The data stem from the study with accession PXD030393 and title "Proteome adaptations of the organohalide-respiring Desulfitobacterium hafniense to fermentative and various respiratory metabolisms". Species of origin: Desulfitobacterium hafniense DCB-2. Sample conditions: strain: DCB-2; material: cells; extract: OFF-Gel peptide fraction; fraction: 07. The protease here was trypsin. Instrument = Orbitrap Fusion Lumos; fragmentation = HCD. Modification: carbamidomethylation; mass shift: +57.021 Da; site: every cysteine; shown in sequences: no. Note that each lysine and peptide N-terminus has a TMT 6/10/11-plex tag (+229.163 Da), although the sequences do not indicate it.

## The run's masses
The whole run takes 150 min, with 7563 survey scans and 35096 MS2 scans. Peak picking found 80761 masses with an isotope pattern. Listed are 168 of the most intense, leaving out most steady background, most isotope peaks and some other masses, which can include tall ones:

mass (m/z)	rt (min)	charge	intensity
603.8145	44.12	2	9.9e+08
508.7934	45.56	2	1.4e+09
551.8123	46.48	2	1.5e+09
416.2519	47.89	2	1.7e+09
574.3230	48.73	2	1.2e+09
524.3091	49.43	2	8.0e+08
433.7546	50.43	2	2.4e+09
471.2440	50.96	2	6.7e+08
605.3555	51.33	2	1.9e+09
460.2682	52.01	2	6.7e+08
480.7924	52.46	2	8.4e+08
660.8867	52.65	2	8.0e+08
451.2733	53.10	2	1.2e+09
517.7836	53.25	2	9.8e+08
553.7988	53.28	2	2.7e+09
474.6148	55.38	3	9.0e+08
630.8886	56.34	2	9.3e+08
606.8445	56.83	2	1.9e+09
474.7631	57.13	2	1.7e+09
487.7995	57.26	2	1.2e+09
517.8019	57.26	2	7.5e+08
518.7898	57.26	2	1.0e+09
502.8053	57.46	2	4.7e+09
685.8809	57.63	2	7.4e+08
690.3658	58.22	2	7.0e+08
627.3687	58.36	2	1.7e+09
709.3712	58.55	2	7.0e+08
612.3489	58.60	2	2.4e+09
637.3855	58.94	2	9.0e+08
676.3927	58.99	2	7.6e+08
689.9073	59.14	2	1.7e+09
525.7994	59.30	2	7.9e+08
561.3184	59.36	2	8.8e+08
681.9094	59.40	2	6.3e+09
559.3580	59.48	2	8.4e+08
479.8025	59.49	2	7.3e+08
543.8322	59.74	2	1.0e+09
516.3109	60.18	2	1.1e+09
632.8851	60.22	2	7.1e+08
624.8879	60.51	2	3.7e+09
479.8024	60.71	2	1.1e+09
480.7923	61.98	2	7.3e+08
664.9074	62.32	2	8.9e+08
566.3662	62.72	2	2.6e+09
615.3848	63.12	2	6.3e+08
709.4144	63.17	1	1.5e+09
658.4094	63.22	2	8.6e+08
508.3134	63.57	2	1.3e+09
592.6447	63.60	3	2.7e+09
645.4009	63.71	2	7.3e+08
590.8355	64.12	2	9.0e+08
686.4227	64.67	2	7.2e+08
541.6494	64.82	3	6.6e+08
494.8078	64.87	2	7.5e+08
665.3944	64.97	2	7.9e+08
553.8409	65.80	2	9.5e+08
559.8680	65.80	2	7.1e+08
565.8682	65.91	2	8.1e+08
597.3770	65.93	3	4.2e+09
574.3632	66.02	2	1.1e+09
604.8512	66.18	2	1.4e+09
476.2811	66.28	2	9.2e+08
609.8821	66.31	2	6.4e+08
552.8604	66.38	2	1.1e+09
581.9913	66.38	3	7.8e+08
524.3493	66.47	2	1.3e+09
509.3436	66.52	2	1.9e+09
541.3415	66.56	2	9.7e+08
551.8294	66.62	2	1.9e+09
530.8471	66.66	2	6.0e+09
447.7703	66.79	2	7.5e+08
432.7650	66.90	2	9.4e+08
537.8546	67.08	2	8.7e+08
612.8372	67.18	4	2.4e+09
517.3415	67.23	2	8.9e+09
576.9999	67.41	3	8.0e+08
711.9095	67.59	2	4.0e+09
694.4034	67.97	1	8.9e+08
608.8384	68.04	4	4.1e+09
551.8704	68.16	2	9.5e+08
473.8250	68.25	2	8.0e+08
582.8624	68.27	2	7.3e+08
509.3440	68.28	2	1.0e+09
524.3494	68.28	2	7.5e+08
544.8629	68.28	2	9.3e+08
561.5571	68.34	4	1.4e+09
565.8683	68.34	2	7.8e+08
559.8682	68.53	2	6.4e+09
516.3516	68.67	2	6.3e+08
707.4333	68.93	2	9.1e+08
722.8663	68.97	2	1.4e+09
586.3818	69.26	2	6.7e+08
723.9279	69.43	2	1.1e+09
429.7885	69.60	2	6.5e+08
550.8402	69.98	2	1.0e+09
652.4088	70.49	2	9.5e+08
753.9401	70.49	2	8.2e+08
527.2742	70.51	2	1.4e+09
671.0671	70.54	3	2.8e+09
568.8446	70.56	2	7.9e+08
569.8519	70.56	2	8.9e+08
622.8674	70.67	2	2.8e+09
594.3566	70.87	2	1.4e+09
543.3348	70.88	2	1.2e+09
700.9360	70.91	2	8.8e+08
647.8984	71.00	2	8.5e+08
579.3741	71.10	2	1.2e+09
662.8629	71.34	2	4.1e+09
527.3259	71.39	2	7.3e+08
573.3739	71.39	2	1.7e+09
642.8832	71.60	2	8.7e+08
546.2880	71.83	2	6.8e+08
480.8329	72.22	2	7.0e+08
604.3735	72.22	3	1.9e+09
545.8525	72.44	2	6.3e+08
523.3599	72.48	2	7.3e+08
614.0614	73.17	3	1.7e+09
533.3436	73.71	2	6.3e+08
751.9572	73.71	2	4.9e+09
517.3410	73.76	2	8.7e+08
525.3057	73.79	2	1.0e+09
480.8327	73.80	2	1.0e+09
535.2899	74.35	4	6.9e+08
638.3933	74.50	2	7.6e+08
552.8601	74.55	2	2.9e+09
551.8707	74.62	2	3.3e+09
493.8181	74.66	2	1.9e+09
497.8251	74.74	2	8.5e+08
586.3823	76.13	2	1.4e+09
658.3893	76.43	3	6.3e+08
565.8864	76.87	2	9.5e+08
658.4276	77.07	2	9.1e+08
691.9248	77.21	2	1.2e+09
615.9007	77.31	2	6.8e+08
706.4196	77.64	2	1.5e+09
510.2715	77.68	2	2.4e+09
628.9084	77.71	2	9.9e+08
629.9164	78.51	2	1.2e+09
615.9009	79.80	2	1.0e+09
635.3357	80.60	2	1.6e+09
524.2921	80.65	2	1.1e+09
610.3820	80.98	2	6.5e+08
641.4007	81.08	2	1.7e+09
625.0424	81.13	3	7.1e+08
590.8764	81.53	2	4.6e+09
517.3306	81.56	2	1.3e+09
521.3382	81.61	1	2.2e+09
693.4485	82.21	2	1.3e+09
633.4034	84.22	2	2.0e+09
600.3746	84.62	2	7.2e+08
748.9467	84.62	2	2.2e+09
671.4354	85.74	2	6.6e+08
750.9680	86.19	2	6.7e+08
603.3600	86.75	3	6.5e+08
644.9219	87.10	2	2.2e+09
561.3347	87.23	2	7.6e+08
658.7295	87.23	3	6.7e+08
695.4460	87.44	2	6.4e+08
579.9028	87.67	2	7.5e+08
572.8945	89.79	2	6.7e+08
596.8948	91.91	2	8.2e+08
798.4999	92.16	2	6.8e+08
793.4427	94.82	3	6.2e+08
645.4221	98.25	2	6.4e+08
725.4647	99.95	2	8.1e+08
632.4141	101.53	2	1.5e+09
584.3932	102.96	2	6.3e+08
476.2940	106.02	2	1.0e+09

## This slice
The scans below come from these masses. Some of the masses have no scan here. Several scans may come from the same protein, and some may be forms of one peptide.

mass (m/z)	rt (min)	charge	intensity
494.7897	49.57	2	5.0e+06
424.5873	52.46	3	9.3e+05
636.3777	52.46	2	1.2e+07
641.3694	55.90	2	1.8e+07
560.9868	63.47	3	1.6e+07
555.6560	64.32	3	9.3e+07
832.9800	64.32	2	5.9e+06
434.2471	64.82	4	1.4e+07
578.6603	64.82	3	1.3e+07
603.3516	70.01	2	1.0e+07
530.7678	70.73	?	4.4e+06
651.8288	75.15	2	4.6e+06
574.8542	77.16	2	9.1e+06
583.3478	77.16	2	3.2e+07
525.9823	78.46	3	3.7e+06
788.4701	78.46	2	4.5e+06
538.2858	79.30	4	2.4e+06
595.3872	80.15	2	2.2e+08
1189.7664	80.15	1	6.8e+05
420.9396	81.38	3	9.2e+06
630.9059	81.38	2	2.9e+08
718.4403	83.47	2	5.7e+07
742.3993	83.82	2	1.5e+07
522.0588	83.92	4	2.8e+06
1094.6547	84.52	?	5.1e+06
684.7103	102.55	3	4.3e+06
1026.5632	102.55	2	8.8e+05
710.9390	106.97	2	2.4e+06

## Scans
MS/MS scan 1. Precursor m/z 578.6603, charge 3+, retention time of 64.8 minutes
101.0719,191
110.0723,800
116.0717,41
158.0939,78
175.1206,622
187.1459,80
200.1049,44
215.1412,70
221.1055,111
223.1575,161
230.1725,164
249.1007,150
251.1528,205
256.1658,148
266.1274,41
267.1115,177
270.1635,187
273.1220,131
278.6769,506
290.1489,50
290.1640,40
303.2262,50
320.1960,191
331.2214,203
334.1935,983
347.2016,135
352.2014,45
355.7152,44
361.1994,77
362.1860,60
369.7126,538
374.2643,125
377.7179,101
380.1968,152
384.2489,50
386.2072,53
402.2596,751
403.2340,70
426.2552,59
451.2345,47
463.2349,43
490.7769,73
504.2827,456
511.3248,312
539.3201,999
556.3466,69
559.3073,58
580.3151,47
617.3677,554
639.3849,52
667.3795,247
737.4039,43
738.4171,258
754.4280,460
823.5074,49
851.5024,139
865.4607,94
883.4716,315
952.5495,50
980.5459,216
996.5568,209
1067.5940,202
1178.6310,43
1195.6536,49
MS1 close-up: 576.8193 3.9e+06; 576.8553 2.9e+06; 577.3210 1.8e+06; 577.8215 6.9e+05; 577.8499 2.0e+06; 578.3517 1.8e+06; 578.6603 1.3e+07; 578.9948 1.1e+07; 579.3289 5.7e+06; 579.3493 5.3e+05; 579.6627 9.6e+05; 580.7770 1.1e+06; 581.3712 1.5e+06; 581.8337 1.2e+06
Explained peaks:
ion	m/z
y1	175.12
y2	290.15
y3	403.23
y4	504.28
y5	617.37
y6	754.43
y6²⁺	377.72
y7	883.47
y8	996.56
y9	1067.59
y10	1195.65
b1	331.22
b2	402.26
b3	539.32
b3²⁺	270.16
b4	667.38
b4²⁺	334.19
b5	738.42
b5²⁺	369.71
b6	851.50
b6²⁺	426.26
b7	980.55
b7²⁺	490.78
b8²⁺	559.31
y1-NH3	158.09
y2-NH3	273.12
y3-NH3	386.21
y6-NH3	737.40
y7-H2O	865.46
y10-NH3	1178.63
b2-H2O	384.25
b5-NH3²⁺	361.20
a1	303.23
a2	374.26
a3	511.32
a4	639.38
a6	823.51
a7	952.55
internal-LT-CO	187.15
internal-QA	200.10
internal-LT	215.14
internal-HL-CO	223.16
internal-EH-H2O	249.10
internal-HL	251.15
internal-HQ	266.13
internal-EH	267.11
internal-HLT	352.20
internal-LEH-H2O	362.19
internal-LEH	380.20
internal-ALEH	451.23
imm(Q)	101.07
imm(H)	110.07
whole tag	230.17
Potential peptides:
1. TAHQALEHLTLDR (confidence 0.99)

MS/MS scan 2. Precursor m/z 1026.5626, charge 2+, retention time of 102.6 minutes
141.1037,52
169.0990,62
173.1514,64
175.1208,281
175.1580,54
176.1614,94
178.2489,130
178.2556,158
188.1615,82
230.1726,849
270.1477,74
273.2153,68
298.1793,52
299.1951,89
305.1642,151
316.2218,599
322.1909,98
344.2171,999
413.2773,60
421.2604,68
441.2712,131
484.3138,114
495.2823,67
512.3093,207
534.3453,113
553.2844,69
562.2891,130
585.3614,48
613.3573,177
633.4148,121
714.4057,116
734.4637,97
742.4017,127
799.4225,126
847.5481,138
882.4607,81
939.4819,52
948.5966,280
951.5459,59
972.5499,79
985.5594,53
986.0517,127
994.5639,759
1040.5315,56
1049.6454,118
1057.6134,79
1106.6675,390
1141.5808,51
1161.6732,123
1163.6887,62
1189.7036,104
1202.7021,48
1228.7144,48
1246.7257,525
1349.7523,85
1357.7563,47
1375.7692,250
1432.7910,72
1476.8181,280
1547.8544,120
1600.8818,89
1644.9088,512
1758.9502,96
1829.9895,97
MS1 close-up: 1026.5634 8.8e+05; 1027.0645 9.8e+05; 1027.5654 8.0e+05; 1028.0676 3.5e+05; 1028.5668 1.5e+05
Explained peaks:
ion	m/z
y1	175.12
y2	322.19
y3	421.26
y4	534.35
y5	633.41
y6	734.46
y7	847.55
y8	948.60
y9	1049.65
y10	1106.67
b1	344.22
b2	441.27
b3	512.31
b4	613.36
b5	742.40
b6	799.42
y2-NH3	305.16
y11-CH4SO	1189.70
y12-CH4SO	1246.73
y13-CH4SO	1375.77
y14-CH4SO	1476.82
y15-CH4SO	1547.85
y16-CH4SO	1644.91
b3-NH3	495.28
b7-CH4SO	882.46
b8-CH4SO	939.48
b9-CH4SO	1040.53
b10-CH4SO	1141.58
a1	316.22
a2	413.28
a3	484.31
a4	585.36
a5	714.41
precursor-CH4SO²⁺	994.56
internal-PA-CO	141.10
internal-PA	169.10
internal-PAT	270.15
whole tag	230.17
Potential peptides:
1. NPATEGM(+15.99)GTTLTVLVFR (confidence 0.99)

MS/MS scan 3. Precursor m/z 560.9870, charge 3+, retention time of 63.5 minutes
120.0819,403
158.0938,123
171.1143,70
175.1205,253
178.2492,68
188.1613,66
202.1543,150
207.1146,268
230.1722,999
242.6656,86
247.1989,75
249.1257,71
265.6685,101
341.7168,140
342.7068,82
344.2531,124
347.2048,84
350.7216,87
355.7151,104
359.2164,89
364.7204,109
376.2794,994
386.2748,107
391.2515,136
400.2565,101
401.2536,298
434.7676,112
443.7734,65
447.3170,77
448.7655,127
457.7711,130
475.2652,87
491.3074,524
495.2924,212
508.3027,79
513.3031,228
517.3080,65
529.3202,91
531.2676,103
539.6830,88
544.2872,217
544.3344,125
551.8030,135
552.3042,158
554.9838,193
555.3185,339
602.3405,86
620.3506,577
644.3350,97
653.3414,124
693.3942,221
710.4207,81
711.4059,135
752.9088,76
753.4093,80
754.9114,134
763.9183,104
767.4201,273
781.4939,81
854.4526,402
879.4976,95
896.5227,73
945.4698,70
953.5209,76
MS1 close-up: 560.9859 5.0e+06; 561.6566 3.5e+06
Explained peaks: no ion series assigned
Potential peptides: unknown

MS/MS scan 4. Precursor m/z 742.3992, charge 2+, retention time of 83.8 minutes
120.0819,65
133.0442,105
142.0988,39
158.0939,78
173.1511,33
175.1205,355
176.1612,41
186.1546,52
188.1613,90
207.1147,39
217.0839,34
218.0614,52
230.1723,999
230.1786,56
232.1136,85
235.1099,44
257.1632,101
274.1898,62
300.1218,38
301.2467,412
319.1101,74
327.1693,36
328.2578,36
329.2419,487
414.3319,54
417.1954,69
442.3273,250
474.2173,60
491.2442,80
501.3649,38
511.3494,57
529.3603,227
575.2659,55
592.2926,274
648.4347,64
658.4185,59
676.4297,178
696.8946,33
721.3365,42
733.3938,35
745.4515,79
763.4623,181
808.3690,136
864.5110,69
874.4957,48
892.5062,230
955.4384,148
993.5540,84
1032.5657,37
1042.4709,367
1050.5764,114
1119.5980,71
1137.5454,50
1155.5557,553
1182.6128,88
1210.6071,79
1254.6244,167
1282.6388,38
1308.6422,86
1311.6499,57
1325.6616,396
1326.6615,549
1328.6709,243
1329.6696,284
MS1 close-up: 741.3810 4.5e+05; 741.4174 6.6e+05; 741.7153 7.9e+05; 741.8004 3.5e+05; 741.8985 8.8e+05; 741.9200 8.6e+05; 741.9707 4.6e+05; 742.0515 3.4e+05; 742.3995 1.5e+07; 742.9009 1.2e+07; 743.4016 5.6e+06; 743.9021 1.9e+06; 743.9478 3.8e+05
Explained peaks:
ion	m/z
y1	175.12
y2	274.19
y4	491.24
y5	592.29
y6	721.34
y7	808.37
y8	955.44
y9	1042.47
y10	1155.56
b1	329.24
b2	442.33
b3	529.36
b4	676.43
b5	763.46
b6	892.51
b7	993.55
b8	1050.58
b9	1210.61
y1-NH3	158.09
y2-NH3	257.16
y3-NH3	417.20
y4-NH3	474.22
y5-NH3	575.27
y10-H2O	1137.55
b3-H2O	511.35
b4-H2O	658.42
b5-H2O	745.45
b6-H2O	874.50
b8-H2O	1032.57
a1	301.25
a2	414.33
a3	501.36
a4	648.43
a6	864.51
a9	1182.61
precursor-H2O²⁺	733.39
internal-SF-CO	207.11
internal-SE	217.08
internal-GC	218.06
internal-SF	235.11
internal-TGC	319.11
imm(F)	120.08
imm(C(cam))	133.04
whole tag	230.17
Potential peptides:
1. VLSFSETGCVR (confidence 0.99)

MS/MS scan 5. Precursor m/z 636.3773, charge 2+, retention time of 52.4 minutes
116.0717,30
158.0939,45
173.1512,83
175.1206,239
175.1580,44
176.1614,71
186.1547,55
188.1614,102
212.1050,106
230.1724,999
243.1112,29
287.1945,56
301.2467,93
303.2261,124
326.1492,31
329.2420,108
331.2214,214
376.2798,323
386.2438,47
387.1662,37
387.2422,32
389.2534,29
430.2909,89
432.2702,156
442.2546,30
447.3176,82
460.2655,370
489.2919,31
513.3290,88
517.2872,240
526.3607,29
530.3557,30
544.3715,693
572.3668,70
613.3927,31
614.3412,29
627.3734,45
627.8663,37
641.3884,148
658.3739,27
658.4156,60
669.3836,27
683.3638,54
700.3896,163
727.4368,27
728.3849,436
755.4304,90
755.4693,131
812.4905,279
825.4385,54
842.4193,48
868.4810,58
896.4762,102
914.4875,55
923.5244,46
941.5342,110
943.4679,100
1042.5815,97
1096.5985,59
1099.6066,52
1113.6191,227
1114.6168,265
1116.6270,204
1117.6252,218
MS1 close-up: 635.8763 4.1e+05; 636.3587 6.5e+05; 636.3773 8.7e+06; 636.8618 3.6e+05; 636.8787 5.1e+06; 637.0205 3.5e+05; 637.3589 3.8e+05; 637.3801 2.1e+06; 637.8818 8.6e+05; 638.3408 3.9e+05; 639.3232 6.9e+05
Explained peaks:
ion	m/z
y1	376.28
y2	447.32
y3	544.37
y4	658.42
y5	755.47
y6	812.49
y7	941.53
b1	331.22
b2	460.27
b3	517.29
b4	614.34
b5	728.38
b6	825.44
b7	896.48
y2-NH3	430.29
y3-H2O	526.36
y4-NH3	641.39
y7-H2O	923.52
b2-H2O	442.25
a1	303.23
a2	432.27
a3	489.29
a5	700.39
a7	868.48
precursor-H2O²⁺	627.37
precursor-NH3²⁺	627.87
internal-PN	212.11
whole tag	230.17
Potential peptides:
1. TEGPNPAK (confidence 0.99)

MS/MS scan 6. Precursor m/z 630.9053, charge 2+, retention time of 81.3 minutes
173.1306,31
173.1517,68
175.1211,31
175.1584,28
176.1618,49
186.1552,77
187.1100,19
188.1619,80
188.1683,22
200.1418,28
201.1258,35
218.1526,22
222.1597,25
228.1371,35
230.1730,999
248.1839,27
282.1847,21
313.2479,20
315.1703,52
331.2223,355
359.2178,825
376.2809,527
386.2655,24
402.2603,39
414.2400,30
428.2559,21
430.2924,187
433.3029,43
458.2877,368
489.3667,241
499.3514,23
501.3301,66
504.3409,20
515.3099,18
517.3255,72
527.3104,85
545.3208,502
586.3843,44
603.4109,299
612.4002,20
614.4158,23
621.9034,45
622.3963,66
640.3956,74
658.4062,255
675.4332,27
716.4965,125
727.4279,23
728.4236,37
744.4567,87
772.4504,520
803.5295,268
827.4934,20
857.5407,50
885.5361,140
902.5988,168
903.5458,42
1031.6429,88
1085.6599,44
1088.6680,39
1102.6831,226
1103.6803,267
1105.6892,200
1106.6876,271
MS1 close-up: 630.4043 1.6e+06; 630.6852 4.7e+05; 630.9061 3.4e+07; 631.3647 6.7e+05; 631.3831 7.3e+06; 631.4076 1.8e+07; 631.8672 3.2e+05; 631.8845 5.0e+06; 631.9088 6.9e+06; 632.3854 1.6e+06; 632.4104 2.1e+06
Explained peaks:
ion	m/z
y1	376.28
y2	489.37
y3	603.41
y4	716.50
y5	803.53
y6	902.60
b1	359.22
b2	458.29
b3	545.32
b4	658.41
b5	772.45
b6	885.54
y3-NH3	586.38
b3-H2O	527.31
b4-H2O	640.40
a1	331.22
a2	430.29
a3	517.33
a5	744.46
a6	857.54
precursor-H2O²⁺	621.90
precursor-NH3²⁺	622.40
internal-SL-CO	173.13
internal-VS	187.11
internal-LN-CO	200.14
internal-SL	201.13
internal-LN	228.14
internal-SLN	315.17
internal-VSLN	414.24
internal-SLNI	428.26
whole tag	230.17
Potential peptides:
1. EVSLNIK (confidence 0.99)

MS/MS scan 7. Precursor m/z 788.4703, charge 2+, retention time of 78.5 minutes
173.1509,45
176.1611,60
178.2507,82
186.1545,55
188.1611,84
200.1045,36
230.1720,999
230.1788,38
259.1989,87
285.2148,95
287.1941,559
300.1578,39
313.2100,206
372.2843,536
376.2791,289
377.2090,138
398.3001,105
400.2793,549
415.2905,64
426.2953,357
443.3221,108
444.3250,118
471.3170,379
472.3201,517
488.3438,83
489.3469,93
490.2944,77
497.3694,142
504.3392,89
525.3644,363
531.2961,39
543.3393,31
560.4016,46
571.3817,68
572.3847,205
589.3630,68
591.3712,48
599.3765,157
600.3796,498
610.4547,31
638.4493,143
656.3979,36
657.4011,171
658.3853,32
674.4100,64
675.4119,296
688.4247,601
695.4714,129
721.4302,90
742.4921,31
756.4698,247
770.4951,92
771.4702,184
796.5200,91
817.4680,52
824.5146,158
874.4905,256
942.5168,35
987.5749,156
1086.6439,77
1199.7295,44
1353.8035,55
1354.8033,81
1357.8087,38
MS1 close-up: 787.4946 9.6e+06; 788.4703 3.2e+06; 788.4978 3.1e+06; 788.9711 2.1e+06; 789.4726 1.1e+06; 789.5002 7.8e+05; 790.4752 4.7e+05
Explained peaks:
ion	m/z
y1	376.28
y2	504.34
y3	591.37
y4	688.42
y5	817.47
y6	874.49
y7	987.57
y8	1086.64
y9	1199.73
b1	377.21
b2	490.29
b3	589.36
b2-CH4SO	426.30
b3-CH4SO	525.36
b4-CH4SO	638.45
b5-CH4SO	695.47
b6-CH4SO	824.51
precursor-CH4SO²⁺	756.47
whole tag	230.17
Potential peptides:
1. M(+15.99)LVIGEPSQK (confidence 0.99)

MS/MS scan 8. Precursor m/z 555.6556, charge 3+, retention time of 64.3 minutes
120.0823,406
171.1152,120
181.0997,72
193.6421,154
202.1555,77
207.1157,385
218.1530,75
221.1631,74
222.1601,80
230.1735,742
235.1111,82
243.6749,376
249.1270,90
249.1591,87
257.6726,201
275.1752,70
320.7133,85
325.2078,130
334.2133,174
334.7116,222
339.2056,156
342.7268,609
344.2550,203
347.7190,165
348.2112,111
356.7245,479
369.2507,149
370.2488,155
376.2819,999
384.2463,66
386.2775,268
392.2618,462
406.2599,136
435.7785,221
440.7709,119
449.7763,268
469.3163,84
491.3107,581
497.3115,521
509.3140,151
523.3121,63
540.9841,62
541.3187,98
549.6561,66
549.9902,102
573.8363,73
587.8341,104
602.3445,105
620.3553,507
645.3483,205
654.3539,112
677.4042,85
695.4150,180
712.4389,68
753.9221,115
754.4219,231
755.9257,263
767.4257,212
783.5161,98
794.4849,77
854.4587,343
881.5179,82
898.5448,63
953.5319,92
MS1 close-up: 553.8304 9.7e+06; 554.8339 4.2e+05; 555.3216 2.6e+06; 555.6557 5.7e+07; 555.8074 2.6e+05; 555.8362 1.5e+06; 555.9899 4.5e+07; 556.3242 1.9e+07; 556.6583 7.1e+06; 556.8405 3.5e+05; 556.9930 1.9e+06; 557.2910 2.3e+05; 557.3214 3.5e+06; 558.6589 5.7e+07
Explained peaks:
ion	m/z
y1	376.28
y2	491.31
y3	620.36
y4	767.43
y5	854.46
y6	953.53
b1	386.28
b1²⁺	193.64
b2²⁺	257.67
b4	712.44
b4²⁺	356.72
b5²⁺	406.26
b6	898.54
b6²⁺	449.78
b7²⁺	523.31
b8²⁺	587.83
b9²⁺	645.35
y3-H2O	602.34
b2-NH3	497.31
b2-NH3²⁺	249.16
b4-NH3	695.42
b4-H2O²⁺	347.72
b4-NH3²⁺	348.21
b5-NH3	794.48
b6-NH3	881.52
b6-H2O²⁺	440.77
precursor-H2O³⁺	549.66
internal-SF-CO	207.12
internal-SF	235.11
imm(F)	120.08
whole tag	230.17
precursor-H2O³⁺ isotope	549.99
Potential peptides:
1. RQPTVSFEDK (confidence 0.99)

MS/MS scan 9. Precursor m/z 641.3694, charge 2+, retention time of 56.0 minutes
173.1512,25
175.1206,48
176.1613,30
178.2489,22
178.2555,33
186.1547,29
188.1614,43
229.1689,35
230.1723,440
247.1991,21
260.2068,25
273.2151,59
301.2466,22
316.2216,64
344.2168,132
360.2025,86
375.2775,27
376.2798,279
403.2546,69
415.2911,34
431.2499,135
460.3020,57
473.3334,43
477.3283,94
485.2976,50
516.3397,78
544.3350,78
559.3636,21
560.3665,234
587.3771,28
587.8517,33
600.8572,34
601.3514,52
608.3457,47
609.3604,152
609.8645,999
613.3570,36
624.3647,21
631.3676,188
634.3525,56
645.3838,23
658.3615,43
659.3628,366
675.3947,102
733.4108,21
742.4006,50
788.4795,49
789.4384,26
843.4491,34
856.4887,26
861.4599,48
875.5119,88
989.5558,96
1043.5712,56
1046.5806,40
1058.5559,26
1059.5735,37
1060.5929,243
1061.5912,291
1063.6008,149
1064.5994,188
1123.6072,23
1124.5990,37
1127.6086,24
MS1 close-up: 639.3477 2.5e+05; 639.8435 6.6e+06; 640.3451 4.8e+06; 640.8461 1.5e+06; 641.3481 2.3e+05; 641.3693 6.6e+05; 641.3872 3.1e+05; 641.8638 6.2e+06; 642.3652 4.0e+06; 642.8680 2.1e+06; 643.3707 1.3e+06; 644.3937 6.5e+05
Explained peaks:
ion	m/z
y1	376.28
y3-NH3	601.35
whole tag	230.17
Potential peptides:
1. DGVYNQK (confidence 0.60)

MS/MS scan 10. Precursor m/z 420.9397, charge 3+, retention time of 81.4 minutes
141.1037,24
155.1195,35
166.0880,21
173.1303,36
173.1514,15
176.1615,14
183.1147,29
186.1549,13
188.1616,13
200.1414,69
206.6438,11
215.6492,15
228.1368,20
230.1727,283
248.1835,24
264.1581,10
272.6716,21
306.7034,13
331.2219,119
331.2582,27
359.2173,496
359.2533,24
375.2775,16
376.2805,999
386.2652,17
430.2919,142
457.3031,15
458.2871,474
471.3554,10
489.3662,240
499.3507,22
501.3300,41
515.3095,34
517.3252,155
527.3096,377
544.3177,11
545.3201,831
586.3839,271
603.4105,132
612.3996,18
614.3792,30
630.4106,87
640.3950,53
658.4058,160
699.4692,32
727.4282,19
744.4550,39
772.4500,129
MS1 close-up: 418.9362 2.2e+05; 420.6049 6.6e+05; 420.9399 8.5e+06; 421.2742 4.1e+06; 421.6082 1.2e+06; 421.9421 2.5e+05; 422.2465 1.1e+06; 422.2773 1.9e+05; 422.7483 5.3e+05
The same neutral mass as scan 6, in a different charge state and at about the same time. The peaks in common include that scan's b1, b2, b3, b4, b5, y1, y2 and y3.
Explained peaks:
ion	m/z
y1	376.28
y2	489.37
y3	603.41
b1	359.22
b2	458.29
b3	545.32
b4	658.41
b5	772.45
y1-NH3	359.25
y2-H2O	471.36
y3-NH3	586.38
y4-NH3	699.47
b3-H2O	527.31
b4-H2O	640.40
a1	331.22
a2	430.29
a3	517.33
a4	630.41
a5	744.46
internal-LN-CO	200.14
internal-LN	228.14
whole tag	230.17
Potential peptides:
1. EVSLNIK (confidence 0.99)

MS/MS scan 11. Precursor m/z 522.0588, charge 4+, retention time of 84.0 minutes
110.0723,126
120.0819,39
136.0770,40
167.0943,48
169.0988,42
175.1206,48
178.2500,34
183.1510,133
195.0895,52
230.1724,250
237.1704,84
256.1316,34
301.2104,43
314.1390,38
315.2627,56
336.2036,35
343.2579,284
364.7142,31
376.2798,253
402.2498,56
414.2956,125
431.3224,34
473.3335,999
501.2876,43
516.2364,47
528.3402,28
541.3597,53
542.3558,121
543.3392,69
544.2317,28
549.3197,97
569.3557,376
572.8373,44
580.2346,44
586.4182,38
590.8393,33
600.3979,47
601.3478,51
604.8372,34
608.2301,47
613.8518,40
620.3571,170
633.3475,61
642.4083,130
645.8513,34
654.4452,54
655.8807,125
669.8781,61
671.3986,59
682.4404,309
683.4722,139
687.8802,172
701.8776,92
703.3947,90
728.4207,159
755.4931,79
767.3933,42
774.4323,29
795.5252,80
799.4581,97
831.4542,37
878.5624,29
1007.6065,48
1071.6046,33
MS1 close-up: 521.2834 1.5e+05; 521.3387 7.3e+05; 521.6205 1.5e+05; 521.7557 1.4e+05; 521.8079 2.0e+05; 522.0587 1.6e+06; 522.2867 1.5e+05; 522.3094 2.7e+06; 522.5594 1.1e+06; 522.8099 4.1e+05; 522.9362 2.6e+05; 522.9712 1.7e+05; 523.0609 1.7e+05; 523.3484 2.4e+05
Explained peaks:
ion	m/z
y1	376.28
y2	473.33
y2²⁺	237.17
y3	586.42
y4	683.47
y9²⁺	645.85
b1	343.26
b3	569.36
b4	682.44
b5	795.53
b7	1071.60
b8²⁺	604.84
b9²⁺	633.35
b10²⁺	701.88
y9-CH4SO²⁺	613.85
b6-CH4SO	878.56
b7-CH4SO	1007.61
a1	315.26
a3	541.36
a4	654.45
internal-HG-CO	167.09
internal-HG	195.09
imm(H)	110.07
whole tag	230.17
Potential peptides:
1. LPELIM(+15.99)EHGHPLPK (confidence 0.99)

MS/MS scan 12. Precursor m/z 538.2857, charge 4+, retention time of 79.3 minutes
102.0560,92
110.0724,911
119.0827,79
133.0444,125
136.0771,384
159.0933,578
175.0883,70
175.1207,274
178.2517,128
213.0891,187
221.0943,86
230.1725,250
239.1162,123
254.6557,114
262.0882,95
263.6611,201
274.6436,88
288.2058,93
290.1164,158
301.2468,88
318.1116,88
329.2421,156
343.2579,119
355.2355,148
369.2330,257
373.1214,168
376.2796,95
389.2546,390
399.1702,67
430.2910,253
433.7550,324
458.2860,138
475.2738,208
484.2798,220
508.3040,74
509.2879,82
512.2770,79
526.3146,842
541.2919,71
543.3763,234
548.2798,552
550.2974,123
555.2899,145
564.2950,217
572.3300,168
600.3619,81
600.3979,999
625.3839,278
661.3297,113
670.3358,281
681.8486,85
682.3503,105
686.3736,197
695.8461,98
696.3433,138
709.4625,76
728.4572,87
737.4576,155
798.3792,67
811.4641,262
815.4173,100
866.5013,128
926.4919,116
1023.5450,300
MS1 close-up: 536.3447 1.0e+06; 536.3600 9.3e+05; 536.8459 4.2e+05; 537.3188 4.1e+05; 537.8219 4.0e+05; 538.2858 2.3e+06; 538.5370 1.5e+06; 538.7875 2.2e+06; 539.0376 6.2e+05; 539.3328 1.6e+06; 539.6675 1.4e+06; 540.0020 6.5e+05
Explained peaks:
ion	m/z
y1	175.12
y2	288.21
y3	389.25
y4	526.31
y4²⁺	263.66
y5	625.38
y6	811.46
y7	926.49
y8	1023.55
y8²⁺	512.28
b1	329.24
b2	430.29
b3	543.38
b4	600.40
b5	737.46
b5²⁺	369.23
b6	866.50
b6²⁺	433.76
b7²⁺	484.28
b8²⁺	564.30
b10²⁺	670.34
y4-H2O	508.30
y4-NH3	509.29
y4-H2O²⁺	254.66
b7-H2O²⁺	475.27
b8-H2O²⁺	555.29
b10-H2O²⁺	661.33
a1	301.25
a5	709.46
internal-PD	213.09
internal-HT	239.12
internal-TC	262.09
internal-CPD	373.12
internal-PDW	399.17
imm(E)	102.06
imm(H)	110.07
imm(C(cam))	133.04
imm(W)	159.09
whole tag	230.17
Potential peptides:
1. VTLGHETCPDWVHTLR (confidence 0.99)

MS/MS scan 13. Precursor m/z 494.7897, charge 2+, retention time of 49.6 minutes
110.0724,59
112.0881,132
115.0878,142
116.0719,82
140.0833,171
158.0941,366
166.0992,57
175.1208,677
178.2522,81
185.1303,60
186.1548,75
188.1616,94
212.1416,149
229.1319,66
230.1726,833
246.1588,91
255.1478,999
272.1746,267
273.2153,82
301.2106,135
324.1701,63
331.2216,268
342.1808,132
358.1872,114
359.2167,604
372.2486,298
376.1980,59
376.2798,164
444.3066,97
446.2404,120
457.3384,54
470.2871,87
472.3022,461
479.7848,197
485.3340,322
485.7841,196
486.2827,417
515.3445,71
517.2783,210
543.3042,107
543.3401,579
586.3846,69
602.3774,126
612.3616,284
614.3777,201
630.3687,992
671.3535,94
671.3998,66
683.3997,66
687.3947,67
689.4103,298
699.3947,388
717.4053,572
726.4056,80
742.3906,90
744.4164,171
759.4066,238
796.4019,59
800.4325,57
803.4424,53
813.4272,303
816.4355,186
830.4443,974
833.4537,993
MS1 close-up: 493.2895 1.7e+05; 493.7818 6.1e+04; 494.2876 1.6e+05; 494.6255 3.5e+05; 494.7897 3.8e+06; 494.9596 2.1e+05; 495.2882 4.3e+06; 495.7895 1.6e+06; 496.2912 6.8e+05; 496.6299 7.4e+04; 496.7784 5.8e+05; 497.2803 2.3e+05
Explained peaks:
ion	m/z
y1	175.12
y2	272.17
y4	446.24
y5	517.28
b1	359.22
b2	472.30
b3	543.34
b4	630.37
b5	717.41
y1-NH3	158.09
y2-NH3	255.15
y3-NH3	342.18
b4-H2O	612.36
b5-H2O	699.39
a1	331.22
a2	444.31
a3	515.34
a4	602.38
a5	689.41
precursor-H2O²⁺	485.78
internal-LA	185.13
imm(R-NH3)	112.09
whole tag	230.17
Potential peptides:
1. ELASSPR (confidence 0.98)

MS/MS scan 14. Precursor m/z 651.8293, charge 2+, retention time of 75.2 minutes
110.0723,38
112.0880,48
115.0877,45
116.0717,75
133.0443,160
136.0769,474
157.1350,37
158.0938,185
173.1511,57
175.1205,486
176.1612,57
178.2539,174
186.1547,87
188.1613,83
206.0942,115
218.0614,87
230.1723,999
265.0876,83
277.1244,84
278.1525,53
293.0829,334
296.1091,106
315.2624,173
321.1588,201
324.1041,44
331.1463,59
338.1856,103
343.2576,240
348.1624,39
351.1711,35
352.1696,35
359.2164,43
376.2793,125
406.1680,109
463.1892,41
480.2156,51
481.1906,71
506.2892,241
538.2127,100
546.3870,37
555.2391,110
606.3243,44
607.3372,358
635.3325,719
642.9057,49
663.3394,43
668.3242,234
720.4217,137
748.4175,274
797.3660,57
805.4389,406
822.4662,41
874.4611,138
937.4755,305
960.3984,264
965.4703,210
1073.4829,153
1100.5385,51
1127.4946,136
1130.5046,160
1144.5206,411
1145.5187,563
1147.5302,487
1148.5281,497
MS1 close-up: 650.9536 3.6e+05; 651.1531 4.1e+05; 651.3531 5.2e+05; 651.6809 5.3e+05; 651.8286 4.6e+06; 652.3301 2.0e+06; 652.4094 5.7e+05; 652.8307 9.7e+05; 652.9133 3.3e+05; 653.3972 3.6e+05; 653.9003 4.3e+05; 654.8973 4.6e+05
Explained peaks:
ion	m/z
y1	175.12
y2	338.19
y4	555.24
y5	668.32
y6	797.37
y7	960.40
b1	343.26
b2	506.29
b3	635.33
b4	748.42
b5	805.44
b6	965.47
y1-NH3	158.09
y2-NH3	321.16
y3-NH3	481.19
y4-NH3	538.21
a1	315.26
a3	607.34
a4	720.42
a6	937.48
internal-GC	218.06
internal-M(+31.99)E-CO	265.09
internal-M(+31.99)E	293.08
internal-CY-CO	296.11
internal-CY	324.10
internal-IGC	331.15
internal-M(+31.99)EI	406.17
internal-M(+31.99)EIG	463.19
imm(R-NH3)	112.09
imm(C(cam))	133.04
imm(Y)	136.08
whole tag	230.17
Potential peptides:
1. LM(+31.99)EIGCYR (confidence 0.90)

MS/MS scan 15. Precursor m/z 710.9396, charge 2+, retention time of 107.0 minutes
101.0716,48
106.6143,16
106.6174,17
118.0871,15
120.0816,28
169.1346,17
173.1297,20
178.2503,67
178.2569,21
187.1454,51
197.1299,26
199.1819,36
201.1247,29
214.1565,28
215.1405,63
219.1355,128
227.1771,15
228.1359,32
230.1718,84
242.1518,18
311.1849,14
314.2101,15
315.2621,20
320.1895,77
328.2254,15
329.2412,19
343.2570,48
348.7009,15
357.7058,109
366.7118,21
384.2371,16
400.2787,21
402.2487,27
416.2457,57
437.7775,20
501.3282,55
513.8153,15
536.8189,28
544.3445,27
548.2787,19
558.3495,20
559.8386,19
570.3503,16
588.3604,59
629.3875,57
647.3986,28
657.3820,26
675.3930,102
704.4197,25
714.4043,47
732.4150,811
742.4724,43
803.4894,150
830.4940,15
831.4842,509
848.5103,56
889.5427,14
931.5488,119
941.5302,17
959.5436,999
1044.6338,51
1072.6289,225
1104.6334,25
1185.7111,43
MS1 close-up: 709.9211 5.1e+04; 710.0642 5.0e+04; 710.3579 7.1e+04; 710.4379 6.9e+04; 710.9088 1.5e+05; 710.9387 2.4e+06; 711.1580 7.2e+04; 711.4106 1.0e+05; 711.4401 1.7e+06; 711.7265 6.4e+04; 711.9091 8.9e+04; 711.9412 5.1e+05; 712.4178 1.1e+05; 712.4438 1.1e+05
Explained peaks: no ion series assigned
Potential peptides: not identified

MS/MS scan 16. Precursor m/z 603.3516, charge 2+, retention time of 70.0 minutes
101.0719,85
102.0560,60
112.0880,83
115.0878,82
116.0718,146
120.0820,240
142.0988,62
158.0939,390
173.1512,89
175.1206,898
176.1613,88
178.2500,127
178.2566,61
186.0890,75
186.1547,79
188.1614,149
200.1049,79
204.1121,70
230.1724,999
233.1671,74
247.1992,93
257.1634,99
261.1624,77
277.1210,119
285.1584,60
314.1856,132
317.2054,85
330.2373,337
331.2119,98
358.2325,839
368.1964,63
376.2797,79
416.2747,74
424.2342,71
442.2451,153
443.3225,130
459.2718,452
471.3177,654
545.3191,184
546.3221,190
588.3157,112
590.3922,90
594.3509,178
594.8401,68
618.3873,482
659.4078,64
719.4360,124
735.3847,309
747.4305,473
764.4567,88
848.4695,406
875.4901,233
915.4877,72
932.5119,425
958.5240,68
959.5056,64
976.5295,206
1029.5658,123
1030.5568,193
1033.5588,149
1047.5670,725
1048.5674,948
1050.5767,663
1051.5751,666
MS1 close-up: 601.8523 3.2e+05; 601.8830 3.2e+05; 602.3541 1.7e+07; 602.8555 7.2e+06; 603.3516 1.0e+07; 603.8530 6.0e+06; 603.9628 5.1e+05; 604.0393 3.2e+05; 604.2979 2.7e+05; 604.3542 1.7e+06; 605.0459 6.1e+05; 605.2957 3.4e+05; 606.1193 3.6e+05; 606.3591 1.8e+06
Explained peaks:
ion	m/z
y1	175.12
y3	331.21
y4	459.27
y5	588.32
y6	735.38
y6²⁺	368.20
y7	848.47
b1	358.23
b2	471.32
b3	618.39
b4	747.43
b5	875.49
b6	932.51
y1-NH3	158.09
y2-NH3	257.16
y3-NH3	314.19
y4-NH3	442.25
b6-NH3	915.49
a1	330.24
a2	443.32
a3	590.39
a4	719.44
precursor-H2O²⁺	594.35
precursor-NH3²⁺	594.84
internal-QG	186.09
internal-IF-CO	233.17
internal-IF	261.16
internal-FE	277.12
internal-QGV	285.16
imm(Q)	101.07
imm(E)	102.06
imm(R-NH3)	112.09
imm(F)	120.08
whole tag	230.17
Potential peptides:
1. QIFEQGVR (confidence 0.99)

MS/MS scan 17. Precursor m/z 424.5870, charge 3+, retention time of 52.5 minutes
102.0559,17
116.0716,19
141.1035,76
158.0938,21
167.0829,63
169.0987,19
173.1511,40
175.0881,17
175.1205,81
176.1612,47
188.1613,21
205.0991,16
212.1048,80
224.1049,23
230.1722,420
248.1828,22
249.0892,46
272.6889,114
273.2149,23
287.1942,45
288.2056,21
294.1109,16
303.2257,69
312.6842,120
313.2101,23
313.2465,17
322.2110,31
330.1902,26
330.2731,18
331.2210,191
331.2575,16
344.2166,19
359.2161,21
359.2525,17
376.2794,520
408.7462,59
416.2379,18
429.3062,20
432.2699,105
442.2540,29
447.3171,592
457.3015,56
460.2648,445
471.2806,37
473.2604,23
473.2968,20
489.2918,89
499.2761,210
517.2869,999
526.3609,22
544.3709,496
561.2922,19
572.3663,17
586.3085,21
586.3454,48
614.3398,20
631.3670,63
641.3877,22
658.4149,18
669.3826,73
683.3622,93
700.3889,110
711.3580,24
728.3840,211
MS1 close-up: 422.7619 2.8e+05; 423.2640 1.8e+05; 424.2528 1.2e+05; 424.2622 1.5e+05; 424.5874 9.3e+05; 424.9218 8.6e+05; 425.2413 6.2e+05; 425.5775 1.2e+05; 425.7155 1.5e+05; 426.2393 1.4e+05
Same neutral mass as scan 5, in a different charge state and at about the same time. Shared peaks include that scan's b2, b3, b4, b5, y1, y2, y3 and y4.
Explained peaks:
ion	m/z
y1	376.28
y2	447.32
y3	544.37
y3²⁺	272.69
y4	658.41
b1	331.22
b2	460.26
b3	517.29
b4	614.34
b5	728.38
y1-NH3	359.25
y2-H2O	429.31
y3-H2O	526.36
y4-NH3	641.39
b2-H2O	442.25
b3-H2O	499.28
b5-NH3	711.36
a1	303.23
a2	432.27
a3	489.29
a4	586.35
a5	700.39
internal-PA-CO	141.10
internal-PA	169.10
internal-PN	212.10
imm(E)	102.06
whole tag	230.17
Potential peptides:
1. TEGPNPAK (confidence 0.99)

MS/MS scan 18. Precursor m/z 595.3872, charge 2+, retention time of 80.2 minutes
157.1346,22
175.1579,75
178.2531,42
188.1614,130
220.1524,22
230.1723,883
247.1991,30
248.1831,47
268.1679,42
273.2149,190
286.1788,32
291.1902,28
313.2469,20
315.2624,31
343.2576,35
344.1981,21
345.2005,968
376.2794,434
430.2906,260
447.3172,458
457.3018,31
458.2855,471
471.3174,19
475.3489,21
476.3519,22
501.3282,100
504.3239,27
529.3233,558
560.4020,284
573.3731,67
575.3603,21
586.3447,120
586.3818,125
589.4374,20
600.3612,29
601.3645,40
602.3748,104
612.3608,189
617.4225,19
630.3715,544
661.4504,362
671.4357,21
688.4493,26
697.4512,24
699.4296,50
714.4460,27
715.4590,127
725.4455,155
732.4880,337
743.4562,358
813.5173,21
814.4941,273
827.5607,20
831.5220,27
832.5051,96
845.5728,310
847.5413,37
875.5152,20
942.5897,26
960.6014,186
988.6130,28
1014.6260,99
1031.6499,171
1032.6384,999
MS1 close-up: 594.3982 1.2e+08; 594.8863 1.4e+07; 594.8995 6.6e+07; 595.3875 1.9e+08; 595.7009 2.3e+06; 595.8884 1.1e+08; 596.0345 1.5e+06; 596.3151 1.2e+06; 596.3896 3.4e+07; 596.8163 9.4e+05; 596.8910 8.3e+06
Explained peaks:
ion	m/z
y1	376.28
y2	447.32
y3	560.40
y4	661.45
y5	732.49
y6	845.57
b1	345.20
b2	458.29
b3	529.32
b4	630.37
b5	743.46
b6	814.49
y5-NH3	715.46
y6-H2O	827.56
b4-H2O	612.36
b5-H2O	725.45
a2	430.29
a3	501.33
a4	602.37
precursor-H2O²⁺	586.38
internal-LAT-H2O	268.17
internal-LAT	286.18
whole tag	230.17
Potential peptides:
1. DLATLAK (confidence 0.99)

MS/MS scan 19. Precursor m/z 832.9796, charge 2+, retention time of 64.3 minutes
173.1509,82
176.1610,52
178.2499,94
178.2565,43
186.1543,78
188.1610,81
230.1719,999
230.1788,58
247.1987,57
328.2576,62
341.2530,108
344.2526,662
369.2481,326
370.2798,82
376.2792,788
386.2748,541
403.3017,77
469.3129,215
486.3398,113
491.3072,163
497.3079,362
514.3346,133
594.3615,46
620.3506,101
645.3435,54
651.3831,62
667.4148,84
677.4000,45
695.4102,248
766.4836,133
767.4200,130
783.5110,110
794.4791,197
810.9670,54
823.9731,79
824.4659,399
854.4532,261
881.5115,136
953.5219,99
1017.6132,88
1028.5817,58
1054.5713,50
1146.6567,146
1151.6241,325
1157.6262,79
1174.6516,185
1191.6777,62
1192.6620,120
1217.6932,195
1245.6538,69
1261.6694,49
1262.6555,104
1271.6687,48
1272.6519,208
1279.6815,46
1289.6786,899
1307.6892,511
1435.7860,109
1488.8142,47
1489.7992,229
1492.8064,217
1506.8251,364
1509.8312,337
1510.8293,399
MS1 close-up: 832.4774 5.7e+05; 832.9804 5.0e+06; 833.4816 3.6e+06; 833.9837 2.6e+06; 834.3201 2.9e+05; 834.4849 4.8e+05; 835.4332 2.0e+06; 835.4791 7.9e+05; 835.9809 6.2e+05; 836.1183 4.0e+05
Same neutral mass as scan 8, at another charge and at about the same time. Shared peaks include that scan's b1, b9²⁺, y1, y2, y3, y4, y5 and y6.
Explained peaks:
ion	m/z
y1	376.28
y2	491.31
y3	620.35
y4	767.42
y5	854.45
y6	953.52
y7	1054.57
y8	1151.62
y9	1279.68
b1	386.27
b2	514.33
b8	1174.65
b9	1289.68
b9²⁺	645.34
y9-H2O	1261.67
y9-NH3	1262.66
b2-NH3	497.31
b3-NH3	594.36
b4-NH3	695.41
b5-NH3	794.48
b6-NH3	881.51
b7-NH3	1028.58
b8-NH3	1157.63
b9-H2O	1271.67
b9-NH3	1272.65
a2	486.34
a8	1146.66
precursor-H2O²⁺	823.97
precursor-NH3²⁺	824.47
whole tag	230.17
Potential peptides:
1. RQPTVSFEDK (confidence 0.99)

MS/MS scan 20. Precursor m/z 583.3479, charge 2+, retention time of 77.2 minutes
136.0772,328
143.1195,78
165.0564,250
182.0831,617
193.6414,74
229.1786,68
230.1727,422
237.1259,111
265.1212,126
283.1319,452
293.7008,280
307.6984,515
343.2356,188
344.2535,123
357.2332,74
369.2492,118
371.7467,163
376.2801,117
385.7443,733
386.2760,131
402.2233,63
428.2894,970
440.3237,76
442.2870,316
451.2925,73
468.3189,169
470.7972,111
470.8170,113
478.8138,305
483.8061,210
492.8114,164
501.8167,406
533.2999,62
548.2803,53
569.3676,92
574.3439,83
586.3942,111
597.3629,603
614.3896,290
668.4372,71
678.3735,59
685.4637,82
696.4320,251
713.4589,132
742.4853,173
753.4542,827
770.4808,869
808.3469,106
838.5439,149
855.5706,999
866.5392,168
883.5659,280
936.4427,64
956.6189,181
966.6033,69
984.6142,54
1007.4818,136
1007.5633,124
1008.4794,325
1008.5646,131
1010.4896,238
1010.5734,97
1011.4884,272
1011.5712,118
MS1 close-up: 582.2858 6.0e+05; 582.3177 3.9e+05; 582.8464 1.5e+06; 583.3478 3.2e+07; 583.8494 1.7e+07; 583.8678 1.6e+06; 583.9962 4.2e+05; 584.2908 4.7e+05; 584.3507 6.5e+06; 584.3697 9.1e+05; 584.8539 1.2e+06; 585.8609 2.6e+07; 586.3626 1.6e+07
Explained peaks:
ion	m/z
y1	182.08
y2	283.13
b1	386.28
b3	614.39
b4	713.46
b4²⁺	357.23
b5	770.48
b5²⁺	385.74
b6	883.57
b6²⁺	442.29
b7	984.61
b7²⁺	492.81
y2-H2O	265.12
b2-NH3	468.32
b3-NH3	597.36
b4-NH3	696.43
b5-NH3	753.45
b6-NH3	866.54
b7-H2O	966.60
b7-H2O²⁺	483.81
a3	586.39
a4	685.46
a5	742.49
a6	855.57
a7	956.62
precursor-H2O²⁺	574.34
imm(Y)	136.08
whole tag	230.17
Potential peptides:
1. RVEVGLTY (confidence 0.99)

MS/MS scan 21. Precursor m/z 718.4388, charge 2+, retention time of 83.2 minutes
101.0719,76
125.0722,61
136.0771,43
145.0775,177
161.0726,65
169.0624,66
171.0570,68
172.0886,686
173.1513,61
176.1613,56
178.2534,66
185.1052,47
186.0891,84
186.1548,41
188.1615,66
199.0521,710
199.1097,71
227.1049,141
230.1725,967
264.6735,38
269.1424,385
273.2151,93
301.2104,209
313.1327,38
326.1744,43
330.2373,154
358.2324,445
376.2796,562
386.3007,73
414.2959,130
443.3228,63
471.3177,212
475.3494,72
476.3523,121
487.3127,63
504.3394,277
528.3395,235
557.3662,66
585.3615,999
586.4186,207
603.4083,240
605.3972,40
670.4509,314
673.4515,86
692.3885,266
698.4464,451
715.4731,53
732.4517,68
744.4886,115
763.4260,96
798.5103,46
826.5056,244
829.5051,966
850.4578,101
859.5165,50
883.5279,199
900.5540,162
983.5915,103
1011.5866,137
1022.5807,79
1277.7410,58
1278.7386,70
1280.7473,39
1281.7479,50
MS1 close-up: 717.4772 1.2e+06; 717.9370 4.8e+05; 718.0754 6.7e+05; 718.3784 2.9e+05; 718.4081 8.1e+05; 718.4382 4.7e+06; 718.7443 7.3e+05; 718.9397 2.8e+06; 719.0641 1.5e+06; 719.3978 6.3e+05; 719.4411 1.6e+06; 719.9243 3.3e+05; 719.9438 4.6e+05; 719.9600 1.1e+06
Explained peaks:
ion	m/z
y1	376.28
y3	586.42
y4	673.45
y5	744.49
y6	859.52
y7	1022.58
b1	301.21
b2	414.30
b4	692.39
b5	763.43
b6	850.46
a1	273.22
a2	386.30
imm(Y)	136.08
whole tag	230.17
Potential peptides:
1. AIYDASPLK (confidence 0.99)

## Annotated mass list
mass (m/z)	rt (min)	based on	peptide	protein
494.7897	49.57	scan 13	ELASSPR	Uncharacterized protein (B8G1S1)
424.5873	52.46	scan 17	TEGPNPAK	Peptidase U62 modulator of DNA gyrase (B8FT81)
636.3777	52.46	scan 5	TEGPNPAK	Peptidase U62 modulator of DNA gyrase (B8FT81)
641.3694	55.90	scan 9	DGVYNQK (uncertain)	argG, if the peptide is right
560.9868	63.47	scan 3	unknown	-
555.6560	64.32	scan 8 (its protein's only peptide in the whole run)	RQPTVSFEDK	RNA binding S1 domain protein (B8FZC7) (rests on one peptide)
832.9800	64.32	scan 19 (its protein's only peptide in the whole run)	RQPTVSFEDK	RNA binding S1 domain protein (B8FZC7) (rests on one peptide)
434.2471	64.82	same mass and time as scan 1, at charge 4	TAHQALEHLTLDR	argG
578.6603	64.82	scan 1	TAHQALEHLTLDR	argG
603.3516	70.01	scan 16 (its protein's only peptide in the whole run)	QIFEQGVR	DUF1934 domain-containing protein (B8G0A6) (rests on one peptide)
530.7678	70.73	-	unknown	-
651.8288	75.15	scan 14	LM(+31.99)EIGCYR	rpsM
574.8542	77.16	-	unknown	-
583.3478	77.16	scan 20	RVEVGLTY	rpsM
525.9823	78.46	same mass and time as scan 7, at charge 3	M(+15.99)LVIGEPSQK	Peptidase M24 (B8FXF9)
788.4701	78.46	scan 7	M(+15.99)LVIGEPSQK	Peptidase M24 (B8FXF9)
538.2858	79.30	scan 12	VTLGHETCPDWVHTLR	Uncharacterized protein (B8G1S1)
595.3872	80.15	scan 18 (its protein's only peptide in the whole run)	DLATLAK	Rubrerythrin (B8FWS0) (rests on one peptide)
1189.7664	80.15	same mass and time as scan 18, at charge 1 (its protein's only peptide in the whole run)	DLATLAK	Rubrerythrin (B8FWS0) (rests on one peptide)
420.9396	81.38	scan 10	EVSLNIK	rpsM
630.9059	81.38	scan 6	EVSLNIK	rpsM
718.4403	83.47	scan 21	AIYDASPLK	Peptidase U62 modulator of DNA gyrase (B8FT81)
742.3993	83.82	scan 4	VLSFSETGCVR	Protein serine/threonine phosphatase (B8FS75)
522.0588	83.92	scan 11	LPELIM(+15.99)EHGHPLPK	Peptidase M24 (B8FXF9)
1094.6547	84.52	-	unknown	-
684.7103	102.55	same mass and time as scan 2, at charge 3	NPATEGM(+15.99)GTTLTVLVFR	Protein serine/threonine phosphatase (B8FS75)
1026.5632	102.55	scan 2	NPATEGM(+15.99)GTTLTVLVFR	Protein serine/threonine phosphatase (B8FS75)
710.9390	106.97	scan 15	unknown	-

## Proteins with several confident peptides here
- Scans 2 and 4: 2 peptides of Protein serine/threonine phosphatase (Dhaf_3847, B8FS75). These scans cover residues 3-13 and 89-105 of its 239 residues.
- Scans 5, 17 and 21: 2 peptides of Peptidase U62 modulator of DNA gyrase (Dhaf_4088, B8FT81). These scans cover residues 104-120 of its 498 residues.
- Scans 6, 10, 14 and 20: 3 peptides of Small ribosomal subunit protein uS13 (rpsM, B8G1Z1). These scans cover residues 14-21, 73-79 and 81-88 of its 123 residues.
- Scans 7 and 11: 2 peptides of Peptidase M24 (Dhaf_2855, B8FXF9). These scans cover residues 82-95 and 259-268 of its 394 residues.
- Scans 12 and 13: 2 peptides of Uncharacterized protein (Dhaf_0377, B8G1S1). These scans cover residues 102-117 and 156-162 of its 175 residues.